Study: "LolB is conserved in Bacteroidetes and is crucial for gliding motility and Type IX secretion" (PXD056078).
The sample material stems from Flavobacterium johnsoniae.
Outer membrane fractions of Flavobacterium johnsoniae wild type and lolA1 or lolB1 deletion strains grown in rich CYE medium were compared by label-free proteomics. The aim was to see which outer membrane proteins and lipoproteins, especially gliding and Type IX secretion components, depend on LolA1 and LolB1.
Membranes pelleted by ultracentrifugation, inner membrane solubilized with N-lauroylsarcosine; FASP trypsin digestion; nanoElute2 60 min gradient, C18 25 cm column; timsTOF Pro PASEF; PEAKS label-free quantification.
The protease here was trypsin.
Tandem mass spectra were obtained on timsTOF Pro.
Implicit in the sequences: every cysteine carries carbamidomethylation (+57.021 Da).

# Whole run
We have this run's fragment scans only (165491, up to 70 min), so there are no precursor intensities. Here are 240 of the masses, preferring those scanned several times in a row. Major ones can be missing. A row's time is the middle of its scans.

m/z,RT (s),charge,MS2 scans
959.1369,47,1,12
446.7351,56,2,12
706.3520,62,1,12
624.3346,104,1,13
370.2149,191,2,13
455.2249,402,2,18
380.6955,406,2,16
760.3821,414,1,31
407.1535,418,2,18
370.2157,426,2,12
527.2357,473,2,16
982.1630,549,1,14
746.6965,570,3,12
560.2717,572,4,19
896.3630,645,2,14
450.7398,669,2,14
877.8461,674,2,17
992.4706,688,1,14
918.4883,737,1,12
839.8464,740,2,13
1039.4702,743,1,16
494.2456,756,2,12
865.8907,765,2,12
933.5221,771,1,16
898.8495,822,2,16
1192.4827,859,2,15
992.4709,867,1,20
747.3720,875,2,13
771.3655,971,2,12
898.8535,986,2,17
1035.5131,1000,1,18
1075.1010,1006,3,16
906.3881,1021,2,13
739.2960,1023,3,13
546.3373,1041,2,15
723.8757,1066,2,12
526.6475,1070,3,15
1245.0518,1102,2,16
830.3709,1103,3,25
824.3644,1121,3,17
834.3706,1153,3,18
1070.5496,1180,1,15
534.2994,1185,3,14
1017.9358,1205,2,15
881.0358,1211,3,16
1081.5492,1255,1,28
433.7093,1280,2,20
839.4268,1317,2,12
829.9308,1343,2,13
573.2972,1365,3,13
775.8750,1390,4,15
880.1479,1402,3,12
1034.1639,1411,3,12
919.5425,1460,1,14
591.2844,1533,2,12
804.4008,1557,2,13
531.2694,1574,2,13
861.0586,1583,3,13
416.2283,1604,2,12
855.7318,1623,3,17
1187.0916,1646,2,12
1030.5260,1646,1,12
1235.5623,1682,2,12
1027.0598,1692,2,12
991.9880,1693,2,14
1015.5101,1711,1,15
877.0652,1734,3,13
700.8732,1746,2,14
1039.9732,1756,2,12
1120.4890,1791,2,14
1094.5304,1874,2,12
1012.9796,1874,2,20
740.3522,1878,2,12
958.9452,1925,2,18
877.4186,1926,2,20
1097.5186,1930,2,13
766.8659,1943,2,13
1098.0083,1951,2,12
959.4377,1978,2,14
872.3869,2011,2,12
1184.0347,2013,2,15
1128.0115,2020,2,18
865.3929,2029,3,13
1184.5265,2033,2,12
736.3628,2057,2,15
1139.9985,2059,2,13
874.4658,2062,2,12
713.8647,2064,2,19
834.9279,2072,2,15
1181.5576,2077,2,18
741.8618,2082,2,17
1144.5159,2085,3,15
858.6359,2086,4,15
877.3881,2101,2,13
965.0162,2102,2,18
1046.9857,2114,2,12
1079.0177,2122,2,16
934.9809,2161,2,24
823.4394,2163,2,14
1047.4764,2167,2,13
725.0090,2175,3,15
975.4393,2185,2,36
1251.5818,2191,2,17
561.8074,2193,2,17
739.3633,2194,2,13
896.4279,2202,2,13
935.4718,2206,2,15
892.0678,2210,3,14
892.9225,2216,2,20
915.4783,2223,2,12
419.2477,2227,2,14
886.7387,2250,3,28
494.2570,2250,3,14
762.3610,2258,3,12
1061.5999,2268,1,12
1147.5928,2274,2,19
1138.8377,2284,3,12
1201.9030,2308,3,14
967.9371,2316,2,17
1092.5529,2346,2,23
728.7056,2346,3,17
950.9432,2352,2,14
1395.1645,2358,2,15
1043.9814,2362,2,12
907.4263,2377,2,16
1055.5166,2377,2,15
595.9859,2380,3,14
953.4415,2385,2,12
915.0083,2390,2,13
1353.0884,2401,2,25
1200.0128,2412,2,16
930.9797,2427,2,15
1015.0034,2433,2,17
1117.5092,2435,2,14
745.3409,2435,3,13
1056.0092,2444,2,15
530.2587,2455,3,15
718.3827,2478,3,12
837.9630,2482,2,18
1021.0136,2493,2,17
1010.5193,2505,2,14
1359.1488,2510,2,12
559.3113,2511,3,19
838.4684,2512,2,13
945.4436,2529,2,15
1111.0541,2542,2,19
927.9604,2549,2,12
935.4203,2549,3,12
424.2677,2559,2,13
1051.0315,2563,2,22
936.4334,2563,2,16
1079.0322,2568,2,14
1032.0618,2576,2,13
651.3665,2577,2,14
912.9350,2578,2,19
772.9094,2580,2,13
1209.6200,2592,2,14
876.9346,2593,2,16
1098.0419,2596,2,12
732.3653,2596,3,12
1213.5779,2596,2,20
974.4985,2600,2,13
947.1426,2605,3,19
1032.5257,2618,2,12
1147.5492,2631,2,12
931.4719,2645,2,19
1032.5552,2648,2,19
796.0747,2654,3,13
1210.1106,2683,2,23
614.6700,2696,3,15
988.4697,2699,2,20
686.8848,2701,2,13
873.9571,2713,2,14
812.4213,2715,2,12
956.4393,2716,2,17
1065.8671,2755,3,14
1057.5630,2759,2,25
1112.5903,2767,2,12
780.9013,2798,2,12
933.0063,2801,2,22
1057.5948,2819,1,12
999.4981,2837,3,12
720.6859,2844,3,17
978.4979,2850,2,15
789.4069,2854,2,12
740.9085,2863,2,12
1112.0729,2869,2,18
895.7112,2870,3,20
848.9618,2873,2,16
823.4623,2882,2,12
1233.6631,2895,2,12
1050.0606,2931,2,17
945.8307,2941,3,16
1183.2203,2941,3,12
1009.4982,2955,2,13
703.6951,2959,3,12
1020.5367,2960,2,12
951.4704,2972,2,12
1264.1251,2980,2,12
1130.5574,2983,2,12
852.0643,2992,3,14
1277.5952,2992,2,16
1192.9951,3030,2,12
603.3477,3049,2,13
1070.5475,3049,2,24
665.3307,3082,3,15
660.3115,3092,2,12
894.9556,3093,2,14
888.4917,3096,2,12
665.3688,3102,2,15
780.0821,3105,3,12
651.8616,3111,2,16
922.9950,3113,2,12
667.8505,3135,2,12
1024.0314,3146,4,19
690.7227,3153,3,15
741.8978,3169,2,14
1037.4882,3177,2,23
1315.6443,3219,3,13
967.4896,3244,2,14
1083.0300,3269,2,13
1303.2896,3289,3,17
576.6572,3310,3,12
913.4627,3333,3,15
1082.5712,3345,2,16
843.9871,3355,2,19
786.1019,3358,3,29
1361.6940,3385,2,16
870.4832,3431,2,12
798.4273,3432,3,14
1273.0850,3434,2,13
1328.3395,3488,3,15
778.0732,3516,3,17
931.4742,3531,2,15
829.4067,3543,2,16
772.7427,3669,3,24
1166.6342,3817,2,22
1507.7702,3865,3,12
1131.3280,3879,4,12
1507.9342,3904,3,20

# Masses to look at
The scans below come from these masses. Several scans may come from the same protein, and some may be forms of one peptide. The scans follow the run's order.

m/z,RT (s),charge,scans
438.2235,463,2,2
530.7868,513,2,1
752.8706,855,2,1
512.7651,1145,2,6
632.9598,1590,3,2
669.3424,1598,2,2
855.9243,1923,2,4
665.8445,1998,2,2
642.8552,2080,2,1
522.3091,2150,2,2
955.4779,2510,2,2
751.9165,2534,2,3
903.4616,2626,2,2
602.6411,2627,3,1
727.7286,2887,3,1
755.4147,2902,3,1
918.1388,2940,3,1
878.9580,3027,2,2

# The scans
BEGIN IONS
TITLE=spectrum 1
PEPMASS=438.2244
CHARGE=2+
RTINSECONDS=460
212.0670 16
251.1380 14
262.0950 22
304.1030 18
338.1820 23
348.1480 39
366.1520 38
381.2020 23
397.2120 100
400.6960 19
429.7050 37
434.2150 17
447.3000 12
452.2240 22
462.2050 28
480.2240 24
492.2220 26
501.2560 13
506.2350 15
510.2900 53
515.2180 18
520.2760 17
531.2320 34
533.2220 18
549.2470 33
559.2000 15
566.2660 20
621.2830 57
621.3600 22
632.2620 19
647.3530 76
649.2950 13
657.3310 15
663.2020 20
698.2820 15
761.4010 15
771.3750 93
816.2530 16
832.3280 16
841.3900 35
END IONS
Top hit: NNHISYK
Confidence: 0.99
From: Uncharacterized conserved protein YkwD, contains CAP (CSP/antigen 5/PR1) domain (SAMN05444388_10210, A0A1M6XVB7)
Peak assignments:
b2-NH3 212.0670
internal HIS 338.1820
b3-H2O 348.1480
b3 366.1520
y6++ 381.2020
y3 397.2120
prec-NH3++ 429.7050
internal NHIS 452.2240
b4-NH3 462.2050
y4 510.2900
b5-NH3 549.2470
b5 566.2660
y5 647.3530
y6 761.4010

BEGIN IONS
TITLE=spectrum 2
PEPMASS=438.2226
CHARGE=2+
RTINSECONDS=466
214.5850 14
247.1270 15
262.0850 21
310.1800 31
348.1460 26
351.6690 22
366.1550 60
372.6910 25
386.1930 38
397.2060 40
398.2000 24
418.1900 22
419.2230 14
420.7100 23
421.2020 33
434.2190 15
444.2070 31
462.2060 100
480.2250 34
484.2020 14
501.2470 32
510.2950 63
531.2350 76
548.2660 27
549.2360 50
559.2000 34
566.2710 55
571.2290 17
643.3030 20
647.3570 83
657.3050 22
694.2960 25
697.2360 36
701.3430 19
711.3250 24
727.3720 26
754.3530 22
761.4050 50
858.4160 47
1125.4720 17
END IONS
The same precursor as scan 1 and at about the same time. Shared peaks include scan 1's b3, b5, y3, y4, y5 and y6.
Top hit: NNHISYK
Confidence: 0.99
From: Uncharacterized conserved protein YkwD, contains CAP (CSP/antigen 5/PR1) domain (SAMN05444388_10210, A0A1M6XVB7)
Peak assignments:
y2 310.1800
b3-H2O 348.1460
b3 366.1550
y6-NH3++ 372.6910
y3 397.2060
b4-NH3 462.2060
internal HISY 501.2470
y4 510.2950
b5-H2O 548.2660
b5-NH3 549.2360
b5 566.2710
y5 647.3570
b6-H2O 711.3250
y6 761.4050

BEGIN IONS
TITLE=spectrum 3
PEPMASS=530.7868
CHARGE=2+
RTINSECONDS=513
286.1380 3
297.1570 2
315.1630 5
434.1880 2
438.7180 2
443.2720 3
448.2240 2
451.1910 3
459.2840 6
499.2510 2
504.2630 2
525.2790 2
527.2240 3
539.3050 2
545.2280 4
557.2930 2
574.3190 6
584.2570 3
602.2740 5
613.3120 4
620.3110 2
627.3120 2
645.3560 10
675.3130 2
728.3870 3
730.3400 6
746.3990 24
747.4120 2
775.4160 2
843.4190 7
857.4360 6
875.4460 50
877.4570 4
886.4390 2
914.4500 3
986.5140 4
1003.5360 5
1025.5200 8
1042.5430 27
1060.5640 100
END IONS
Top hit: GKETADQIAK
Confidence: 0.99
From: Homoserine kinase (thrB, A5FGQ8)
Peak assignments:
b3-H2O 297.1570
b3 315.1630
y4 459.2840
y5-NH3 557.2930
y5 574.3190
b6-H2O 584.2570
b6 602.2740
y6 645.3560
y7-H2O 728.3870
b7 730.3400
y7 746.3990
b8 843.4190
y8-H2O 857.4360
y8 875.4460
b9 914.4500
y9-NH3 986.5140
y9 1003.5360
prec 1060.5640

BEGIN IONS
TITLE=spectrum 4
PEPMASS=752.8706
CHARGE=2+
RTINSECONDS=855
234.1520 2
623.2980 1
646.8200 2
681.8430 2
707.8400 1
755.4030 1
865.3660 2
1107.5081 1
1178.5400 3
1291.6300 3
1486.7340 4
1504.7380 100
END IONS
Top hit: AAALANKDCGAIDSK
Confidence: 0.90
From: Aspartate ammonia-lyase (SAMN05444388_104181, A0A1M5MI42)
Peak assignments:
y13++ 681.8430
b8 755.4030
y8 865.3660
y10 1107.5081
y11 1178.5400
y12 1291.6300
prec 1504.7380

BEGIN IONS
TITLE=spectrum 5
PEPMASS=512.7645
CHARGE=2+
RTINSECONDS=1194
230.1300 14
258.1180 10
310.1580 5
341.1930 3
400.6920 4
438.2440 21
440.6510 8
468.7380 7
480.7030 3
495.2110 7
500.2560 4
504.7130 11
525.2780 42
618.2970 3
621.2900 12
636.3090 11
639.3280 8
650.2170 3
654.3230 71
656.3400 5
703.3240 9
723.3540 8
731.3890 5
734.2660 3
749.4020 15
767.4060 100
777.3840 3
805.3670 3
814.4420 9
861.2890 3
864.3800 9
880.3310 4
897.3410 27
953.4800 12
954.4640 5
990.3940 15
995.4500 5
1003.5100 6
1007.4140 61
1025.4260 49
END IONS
Top hit: AWLESPGHK
Confidence: 0.99
From: Uncharacterized conserved protein YkwD, contains CAP (CSP/antigen 5/PR1) domain (SAMN05444388_10210, A0A1M6XVB7)
Peak assignments:
a2 230.1300
y3 341.1930
y4 438.2440
y8-NH3++ 468.7380
b4 500.2560
y5 525.2780
y6-H2O 636.3090
y6 654.3230
b7-H2O 723.3540
y7-H2O 749.4020
y7 767.4060
y8 953.4800

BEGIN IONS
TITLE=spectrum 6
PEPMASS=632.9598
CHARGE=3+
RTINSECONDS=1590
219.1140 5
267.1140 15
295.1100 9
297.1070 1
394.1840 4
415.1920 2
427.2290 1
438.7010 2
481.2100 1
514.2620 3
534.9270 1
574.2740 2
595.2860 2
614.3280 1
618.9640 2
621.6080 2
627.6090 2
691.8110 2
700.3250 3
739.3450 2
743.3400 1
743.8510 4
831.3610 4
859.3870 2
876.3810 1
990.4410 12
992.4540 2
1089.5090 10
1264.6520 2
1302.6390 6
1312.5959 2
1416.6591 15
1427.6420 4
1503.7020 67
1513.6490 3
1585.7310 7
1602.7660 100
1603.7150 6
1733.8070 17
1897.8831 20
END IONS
Top hit: YMVSNNVVNHNDFTSR
Confidence: 0.99
From: Uncharacterized conserved protein YkwD, contains CAP (CSP/antigen 5/PR1) domain (SAMN05444388_10210, A0A1M6XVB7)
Peak assignments:
a2 267.1140
b2 295.1100
b3 394.1840
internal VSNN 415.1920
internal NNVV 427.2290
y7++ 438.7010
b4 481.2100
y14+++ 534.9270
y12-NH3++ 700.3250
y6 739.3450
y13-H2O++ 743.3400
y13-NH3++ 743.8510
y7 876.3810
y8 990.4410
y9 1089.5090
y11 1302.6390
y12 1416.6591
y13 1503.7020
y14-NH3 1585.7310
y14 1602.7660
y15 1733.8070

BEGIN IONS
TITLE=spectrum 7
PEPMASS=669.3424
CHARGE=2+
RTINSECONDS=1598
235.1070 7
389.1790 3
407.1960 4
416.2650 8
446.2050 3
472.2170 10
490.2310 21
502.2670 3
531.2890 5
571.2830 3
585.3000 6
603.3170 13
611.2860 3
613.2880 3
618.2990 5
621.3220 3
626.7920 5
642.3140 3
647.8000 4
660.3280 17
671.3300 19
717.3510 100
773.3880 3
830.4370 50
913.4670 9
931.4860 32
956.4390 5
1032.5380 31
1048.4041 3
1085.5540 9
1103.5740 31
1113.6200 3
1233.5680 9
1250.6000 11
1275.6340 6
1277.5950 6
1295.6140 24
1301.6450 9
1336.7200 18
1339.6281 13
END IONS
Top hit: AYATTIGEDIQR
Confidence: 0.99
From: Aspartate ammonia-lyase (SAMN05444388_104181, A0A1M5MI42)
Peak assignments:
b2 235.1070
b4-H2O 389.1790
b4 407.1960
y3 416.2650
b5-H2O 490.2310
y4 531.2890
b6-H2O 603.3170
b6 621.3220
y5-H2O 642.3140
y5 660.3280
y6 717.3510
y7 830.4370
y8-H2O 913.4670
y8 931.4860
y9 1032.5380
y10-H2O 1085.5540
y10 1103.5740

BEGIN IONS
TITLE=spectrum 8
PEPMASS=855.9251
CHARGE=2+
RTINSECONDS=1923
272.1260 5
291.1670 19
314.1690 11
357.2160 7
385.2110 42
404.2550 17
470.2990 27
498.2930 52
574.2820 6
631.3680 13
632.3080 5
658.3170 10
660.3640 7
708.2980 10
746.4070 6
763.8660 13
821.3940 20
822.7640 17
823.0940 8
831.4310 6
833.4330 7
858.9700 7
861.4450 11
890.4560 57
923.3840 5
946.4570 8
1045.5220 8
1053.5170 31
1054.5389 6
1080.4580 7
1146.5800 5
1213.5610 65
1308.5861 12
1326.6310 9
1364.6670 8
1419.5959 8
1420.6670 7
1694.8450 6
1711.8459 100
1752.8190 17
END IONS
Top hit: LAEAICYGSDQVISGK
Confidence: 0.70
Not ruled out: IAEAICYGSDQVISGK - 0.30
From: Aspartate ammonia-lyase (SAMN05444388_104181, A0A1M5MI42)
Peak assignments for the leading candidate:
internal AEA 272.1260
y3 291.1670
b3 314.1690
b4 385.2110
y4 404.2550
a5 470.2990
b5 498.2930
y6 631.3680
b6 658.3170
y7 746.4070
y14++ 763.8660
b7 821.3940
y8 833.4330
y9 890.4560
y10 1053.5170
b10 1080.4580
y11 1213.5610
y12 1326.6310
b13 1420.6670

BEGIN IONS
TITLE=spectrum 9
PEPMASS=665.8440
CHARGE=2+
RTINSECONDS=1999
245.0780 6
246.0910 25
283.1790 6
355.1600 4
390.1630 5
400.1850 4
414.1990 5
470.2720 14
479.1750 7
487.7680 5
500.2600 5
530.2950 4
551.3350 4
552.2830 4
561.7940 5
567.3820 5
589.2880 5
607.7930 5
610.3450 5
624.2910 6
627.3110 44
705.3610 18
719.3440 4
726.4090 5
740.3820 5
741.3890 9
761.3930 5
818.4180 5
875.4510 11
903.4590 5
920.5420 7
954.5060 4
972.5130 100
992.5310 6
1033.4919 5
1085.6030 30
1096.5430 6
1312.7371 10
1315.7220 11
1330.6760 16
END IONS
Top hit: MNLPYEIHVSK
Confidence: 0.90
From: Homoserine kinase (thrB, A5FGQ8)
Peak assignments:
b2 246.0910
y5-H2O++ 283.1790
internal PYE 390.1630
y4 470.2720
y8-H2O 954.5060
y8 972.5130
y9 1085.6030
prec 1330.6760

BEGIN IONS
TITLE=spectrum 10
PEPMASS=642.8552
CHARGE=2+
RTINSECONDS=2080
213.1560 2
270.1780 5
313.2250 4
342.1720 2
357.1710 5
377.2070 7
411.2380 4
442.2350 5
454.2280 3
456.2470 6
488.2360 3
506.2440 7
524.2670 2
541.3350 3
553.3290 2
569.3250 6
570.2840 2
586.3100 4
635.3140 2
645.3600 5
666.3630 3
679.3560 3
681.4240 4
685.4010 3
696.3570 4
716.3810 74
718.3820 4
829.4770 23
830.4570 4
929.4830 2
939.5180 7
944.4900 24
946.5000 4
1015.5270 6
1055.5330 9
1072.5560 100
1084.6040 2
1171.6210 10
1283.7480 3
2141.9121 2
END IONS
Top hit: IVGADLPLETEK
Confidence: 0.99
From: Homoserine kinase (thrB, A5FGQ8)
Peak assignments:
b2 213.1560
b3 270.1780
y3 377.2070
b5 456.2470
y4-H2O 488.2360
y4 506.2440
a6 541.3350
b6 569.3250
y11++ 586.3100
y6 716.3810
y7 829.4770
y8 944.4900
y9 1015.5270
y10-NH3 1055.5330
y10 1072.5560
y11 1171.6210

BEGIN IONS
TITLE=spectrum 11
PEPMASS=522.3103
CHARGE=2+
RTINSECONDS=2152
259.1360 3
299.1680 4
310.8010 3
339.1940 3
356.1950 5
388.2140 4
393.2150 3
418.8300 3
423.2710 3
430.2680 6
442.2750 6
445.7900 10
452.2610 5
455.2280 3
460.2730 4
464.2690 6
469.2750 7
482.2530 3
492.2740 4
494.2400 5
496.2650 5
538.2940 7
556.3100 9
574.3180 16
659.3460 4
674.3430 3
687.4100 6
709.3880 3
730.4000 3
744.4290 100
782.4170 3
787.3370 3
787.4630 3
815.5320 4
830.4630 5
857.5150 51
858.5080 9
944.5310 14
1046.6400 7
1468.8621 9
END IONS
Top hit: VSIGLNALEK
Confidence: 0.99
From: Uncharacterized conserved protein YkwD, contains CAP (CSP/antigen 5/PR1) domain (SAMN05444388_10210, A0A1M6XVB7)
Peak assignments:
internal GLNA 356.1950
y4 460.2730
y9-NH3++ 464.2690
y5-H2O 556.3100
y5 574.3180
y6 687.4100
y7 744.4290
y8 857.5150
y9 944.5310

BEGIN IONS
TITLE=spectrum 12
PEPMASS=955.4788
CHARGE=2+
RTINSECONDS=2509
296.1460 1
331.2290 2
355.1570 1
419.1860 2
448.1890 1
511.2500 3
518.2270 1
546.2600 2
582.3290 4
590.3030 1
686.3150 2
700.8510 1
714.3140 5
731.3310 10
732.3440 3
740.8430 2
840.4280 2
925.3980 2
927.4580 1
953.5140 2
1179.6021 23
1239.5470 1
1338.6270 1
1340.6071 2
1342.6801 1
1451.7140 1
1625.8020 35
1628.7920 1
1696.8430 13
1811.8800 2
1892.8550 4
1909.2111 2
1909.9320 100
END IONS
Top hit: VNAPEGYPEICVSYLAK
Confidence: 0.99
From: Aspartate ammonia-lyase (SAMN05444388_104181, A0A1M5MI42)
Peak assignments:
y3 331.2290
b5 511.2500
y10++ 590.3030
internal PEICVS 686.3150
b7-NH3 714.3140
b7 731.3310
y7 840.4280
y8 953.5140
y10 1179.6021
y11 1342.6801
y14 1625.8020
y15 1696.8430
prec 1909.9320

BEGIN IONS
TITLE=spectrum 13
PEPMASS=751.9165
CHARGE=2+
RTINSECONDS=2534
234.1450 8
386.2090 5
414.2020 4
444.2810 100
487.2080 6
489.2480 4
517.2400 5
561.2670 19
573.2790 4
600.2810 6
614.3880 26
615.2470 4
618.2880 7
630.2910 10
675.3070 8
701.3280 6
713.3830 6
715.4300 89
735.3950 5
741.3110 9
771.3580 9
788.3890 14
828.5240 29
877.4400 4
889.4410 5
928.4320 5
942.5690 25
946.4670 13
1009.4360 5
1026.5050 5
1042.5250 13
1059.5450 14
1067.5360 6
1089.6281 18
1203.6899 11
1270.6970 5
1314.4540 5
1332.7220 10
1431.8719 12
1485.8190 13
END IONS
Top hit: AVENFNITGIPISK
Confidence: 0.99
From: Aspartate ammonia-lyase (SAMN05444388_104181, A0A1M5MI42)
Peak assignments:
y2 234.1450
b4 414.2020
y4 444.2810
internal NFNI 489.2480
b5 561.2670
y6 614.3880
b6 675.3070
y7 715.4300
b7-NH3 771.3580
b7 788.3890
y8 828.5240
b8 889.4410
y9 942.5690
b9 946.4670
b10-NH3 1042.5250
b10 1059.5450
y10 1089.6281
y11 1203.6899
y12 1332.7220

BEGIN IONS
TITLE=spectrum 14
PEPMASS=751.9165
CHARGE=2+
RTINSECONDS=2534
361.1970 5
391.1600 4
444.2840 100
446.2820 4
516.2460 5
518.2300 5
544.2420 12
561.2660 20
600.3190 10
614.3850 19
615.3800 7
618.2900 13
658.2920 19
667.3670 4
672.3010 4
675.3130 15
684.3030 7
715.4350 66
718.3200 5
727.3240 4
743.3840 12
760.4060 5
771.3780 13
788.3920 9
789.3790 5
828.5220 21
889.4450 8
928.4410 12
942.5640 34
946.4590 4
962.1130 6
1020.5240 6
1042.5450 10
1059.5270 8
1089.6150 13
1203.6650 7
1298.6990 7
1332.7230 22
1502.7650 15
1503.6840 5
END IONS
Same precursor as scan 13 and at about the same time. Recurring here: that scan's y4, y6, y7, y8, y9, y10, y11 and y12.
Top hit: AVENFNITGIPISK
Confidence: 0.99
From: Aspartate ammonia-lyase (SAMN05444388_104181, A0A1M5MI42)
Peak assignments:
internal ENF 391.1600
y4 444.2840
b5-NH3 544.2420
b5 561.2660
y6 614.3850
b6-NH3 658.2920
b6 675.3130
y7 715.4350
b7-NH3 771.3780
b7 788.3920
y8 828.5220
b8 889.4450
b9-H2O 928.4410
y9 942.5640
b9 946.4590
b10 1059.5270
y10 1089.6150
y11 1203.6650
y12 1332.7230

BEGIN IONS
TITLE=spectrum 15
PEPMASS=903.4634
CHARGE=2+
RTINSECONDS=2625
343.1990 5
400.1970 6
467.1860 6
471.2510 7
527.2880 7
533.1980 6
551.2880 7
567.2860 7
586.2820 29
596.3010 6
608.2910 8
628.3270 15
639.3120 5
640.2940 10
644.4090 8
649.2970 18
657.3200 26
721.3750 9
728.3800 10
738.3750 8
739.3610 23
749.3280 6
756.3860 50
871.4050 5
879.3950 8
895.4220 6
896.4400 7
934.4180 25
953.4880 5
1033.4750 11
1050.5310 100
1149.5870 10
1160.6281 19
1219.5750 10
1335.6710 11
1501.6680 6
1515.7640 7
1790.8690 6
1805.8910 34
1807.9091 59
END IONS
Top hit: TQLQDAVPMTLGQEFK
Confidence: 0.99
From: Aspartate ammonia-lyase (SAMN05444388_104181, A0A1M5MI42)
Peak assignments:
b3 343.1990
b4 471.2510
y4 551.2880
b5 586.2820
b6-H2O 639.3120
b6-NH3 640.2940
b6 657.3200
y6 721.3750
b7-H2O 738.3750
b7-NH3 739.3610
b7 756.3860
y8 953.4880
y9 1050.5310
y10 1149.5870
y12 1335.6710

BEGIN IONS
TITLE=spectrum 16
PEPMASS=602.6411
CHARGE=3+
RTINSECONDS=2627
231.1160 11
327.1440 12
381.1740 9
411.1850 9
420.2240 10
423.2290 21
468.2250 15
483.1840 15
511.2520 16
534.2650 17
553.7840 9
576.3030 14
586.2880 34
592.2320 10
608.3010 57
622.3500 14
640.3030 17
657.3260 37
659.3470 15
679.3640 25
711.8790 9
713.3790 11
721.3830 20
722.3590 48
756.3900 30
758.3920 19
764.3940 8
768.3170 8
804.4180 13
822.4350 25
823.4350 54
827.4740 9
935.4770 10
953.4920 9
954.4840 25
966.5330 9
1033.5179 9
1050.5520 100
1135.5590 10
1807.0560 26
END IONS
The same neutral mass as scan 15, at another charge and at about the same time. Shared peaks include scan 15's b5, b6, b7, y6, y8 and y9.
Top hit: TQLQDAVPMTLGQEFK
Confidence: 0.99
From: Aspartate ammonia-lyase (SAMN05444388_104181, A0A1M5MI42)
Peak assignments:
y3 423.2290
y4-NH3 534.2650
b5 586.2880
y5 608.3010
b6-NH3 640.3030
b6 657.3260
y6 721.3830
b7 756.3900
y7-H2O 804.4180
y7 822.4350
y8-H2O 935.4770
y8 953.4920
y9-NH3 1033.5179
y9 1050.5520

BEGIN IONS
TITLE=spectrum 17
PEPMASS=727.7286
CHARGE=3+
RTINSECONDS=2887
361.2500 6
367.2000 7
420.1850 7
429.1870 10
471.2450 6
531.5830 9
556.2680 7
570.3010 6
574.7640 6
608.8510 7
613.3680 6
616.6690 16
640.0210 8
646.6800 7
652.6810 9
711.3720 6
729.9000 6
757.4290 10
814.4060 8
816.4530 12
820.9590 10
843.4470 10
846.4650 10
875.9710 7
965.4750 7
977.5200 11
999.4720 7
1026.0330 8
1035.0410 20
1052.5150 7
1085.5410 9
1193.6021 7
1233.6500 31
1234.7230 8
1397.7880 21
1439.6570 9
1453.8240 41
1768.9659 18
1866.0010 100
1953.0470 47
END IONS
Top hit: IDSPEELYATVVHPQIELK
Confidence: 0.85
Not ruled out: something unlisted - 0.15
From: Homoserine kinase (thrB, A5FGQ8)
Peak assignments:
y15-H2O++ 875.9710
y18-NH3++ 1026.0330
y11 1234.7230
y12 1397.7880
y15 1768.9659
y16 1866.0010
y17 1953.0470

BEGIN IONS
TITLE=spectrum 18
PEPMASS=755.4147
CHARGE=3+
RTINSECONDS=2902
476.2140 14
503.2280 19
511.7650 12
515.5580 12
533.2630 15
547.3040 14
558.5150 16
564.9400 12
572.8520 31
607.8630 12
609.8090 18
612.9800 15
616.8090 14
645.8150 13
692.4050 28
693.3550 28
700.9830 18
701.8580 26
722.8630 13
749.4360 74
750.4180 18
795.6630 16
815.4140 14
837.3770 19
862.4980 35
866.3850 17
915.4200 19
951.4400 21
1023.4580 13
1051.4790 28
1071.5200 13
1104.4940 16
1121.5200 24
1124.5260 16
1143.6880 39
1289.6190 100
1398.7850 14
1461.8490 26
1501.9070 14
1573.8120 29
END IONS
Top hit: LASGNAHADNVAPALLGGFTLVR
Confidence: 0.90
From: Homoserine kinase (thrB, A5FGQ8)
Peak assignments:
b10++ 476.2140
y12++ 607.8630
y6 692.4050
b15-NH3++ 693.3550
b15++ 701.8580
y7 749.4360
b18++ 815.4140
b9 837.3770
y8 862.4980
b10 951.4400
b12-NH3 1104.4940
b12 1121.5200
y11 1143.6880
b14 1289.6190

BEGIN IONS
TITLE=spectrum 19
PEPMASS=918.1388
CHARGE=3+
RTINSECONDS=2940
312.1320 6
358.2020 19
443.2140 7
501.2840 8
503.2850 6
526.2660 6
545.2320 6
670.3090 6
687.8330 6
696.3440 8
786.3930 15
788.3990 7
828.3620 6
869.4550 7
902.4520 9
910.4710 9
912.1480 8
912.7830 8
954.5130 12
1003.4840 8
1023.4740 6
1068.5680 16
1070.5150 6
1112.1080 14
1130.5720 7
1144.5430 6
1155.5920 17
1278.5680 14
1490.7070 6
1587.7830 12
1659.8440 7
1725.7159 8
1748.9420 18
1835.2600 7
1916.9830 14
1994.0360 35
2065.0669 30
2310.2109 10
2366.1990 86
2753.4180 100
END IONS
Top hit: AGSGIGSSAASSAGAVFGINELLGRPYSR
Confidence: 0.60
Not ruled out: something unlisted - 0.40
From: Homoserine kinase (thrB, A5FGQ8), if the peptide is right
Peak assignments:
b9-H2O 670.3090
prec-H2O+++ 912.1480
y21++ 1068.5680
y23++ 1155.5920
y16 1748.9420
y19 1994.0360
y20 2065.0669
y23 2310.2109

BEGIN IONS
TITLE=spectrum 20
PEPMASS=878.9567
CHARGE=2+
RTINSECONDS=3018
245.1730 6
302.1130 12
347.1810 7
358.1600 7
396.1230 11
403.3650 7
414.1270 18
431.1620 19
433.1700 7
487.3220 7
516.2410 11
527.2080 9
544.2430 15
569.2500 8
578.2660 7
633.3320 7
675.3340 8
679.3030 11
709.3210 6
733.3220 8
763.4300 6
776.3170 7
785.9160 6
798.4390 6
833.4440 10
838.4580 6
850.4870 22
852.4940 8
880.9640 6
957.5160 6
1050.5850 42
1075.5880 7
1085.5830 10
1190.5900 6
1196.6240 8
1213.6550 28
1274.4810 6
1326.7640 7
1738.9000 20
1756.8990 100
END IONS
Top hit: WDEIYSLENLIHPK
Confidence: 0.90
From: Aspartate ammonia-lyase (SAMN05444388_104181, A0A1M5MI42)
Peak assignments:
b2 302.1130
b3 431.1620
b4 544.2430
b6-H2O 776.3170
y13++ 785.9160
y7-NH3 833.4440
y7 850.4870
y9 1050.5850
y10-NH3 1196.6240
y10 1213.6550
y11 1326.7640
prec 1756.8990

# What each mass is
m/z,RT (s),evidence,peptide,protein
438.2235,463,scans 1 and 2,NNHISYK,"Uncharacterized conserved protein YkwD, contains CAP (CSP/antigen 5/PR1) domain (A0A1M6XVB7)"
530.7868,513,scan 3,GKETADQIAK,thrB
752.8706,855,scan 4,AAALANKDCGAIDSK,Aspartate ammonia-lyase (A0A1M5MI42)
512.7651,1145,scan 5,AWLESPGHK,"Uncharacterized conserved protein YkwD, contains CAP (CSP/antigen 5/PR1) domain (A0A1M6XVB7)"
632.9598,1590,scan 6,YMVSNNVVNHNDFTSR,"Uncharacterized conserved protein YkwD, contains CAP (CSP/antigen 5/PR1) domain (A0A1M6XVB7)"
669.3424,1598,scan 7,AYATTIGEDIQR,Aspartate ammonia-lyase (A0A1M5MI42)
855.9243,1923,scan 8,LAEAICYGSDQVISGK (I or L uncertain),Aspartate ammonia-lyase (A0A1M5MI42)
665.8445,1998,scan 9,MNLPYEIHVSK,thrB
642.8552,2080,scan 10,IVGADLPLETEK,thrB
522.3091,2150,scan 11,VSIGLNALEK,"Uncharacterized conserved protein YkwD, contains CAP (CSP/antigen 5/PR1) domain (A0A1M6XVB7)"
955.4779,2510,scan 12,VNAPEGYPEICVSYLAK,Aspartate ammonia-lyase (A0A1M5MI42)
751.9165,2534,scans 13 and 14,AVENFNITGIPISK,Aspartate ammonia-lyase (A0A1M5MI42)
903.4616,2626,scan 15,TQLQDAVPMTLGQEFK,Aspartate ammonia-lyase (A0A1M5MI42)
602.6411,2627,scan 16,TQLQDAVPMTLGQEFK,Aspartate ammonia-lyase (A0A1M5MI42)
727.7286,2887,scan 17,IDSPEELYATVVHPQIELK,thrB
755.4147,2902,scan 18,LASGNAHADNVAPALLGGFTLVR,thrB
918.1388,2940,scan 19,AGSGIGSSAASSAGAVFGINELLGRPYSR (uncertain),"thrB, if the peptide is right"
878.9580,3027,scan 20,WDEIYSLENLIHPK,Aspartate ammonia-lyase (A0A1M5MI42)

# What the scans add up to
- Scans 1, 2, 5, 6 and 11: 4 peptides of Uncharacterized conserved protein YkwD, contains CAP (CSP/antigen 5/PR1) domain (SAMN05444388_10210, A0A1M6XVB7). These scans cover residues 59-75, 82-97 and 127-135 of its 166 residues.
- Scans 3, 9, 10, 17 and 18: 5 peptides of Homoserine kinase (thrB, A5FGQ8). These scans cover residues 47-58, 130-152, 162-180, 269-278 and 287-297 of its 306 residues. Scan 19 may belong here too.
- Scans 4, 7, 8, 12, 13, 14, 15, 16 and 20: 7 peptides of Aspartate ammonia-lyase (SAMN05444388_104181, A0A1M5MI42). These scans cover residues 29-42, 56-86, 188-215, 237-253 and 452-465 of its 469 residues.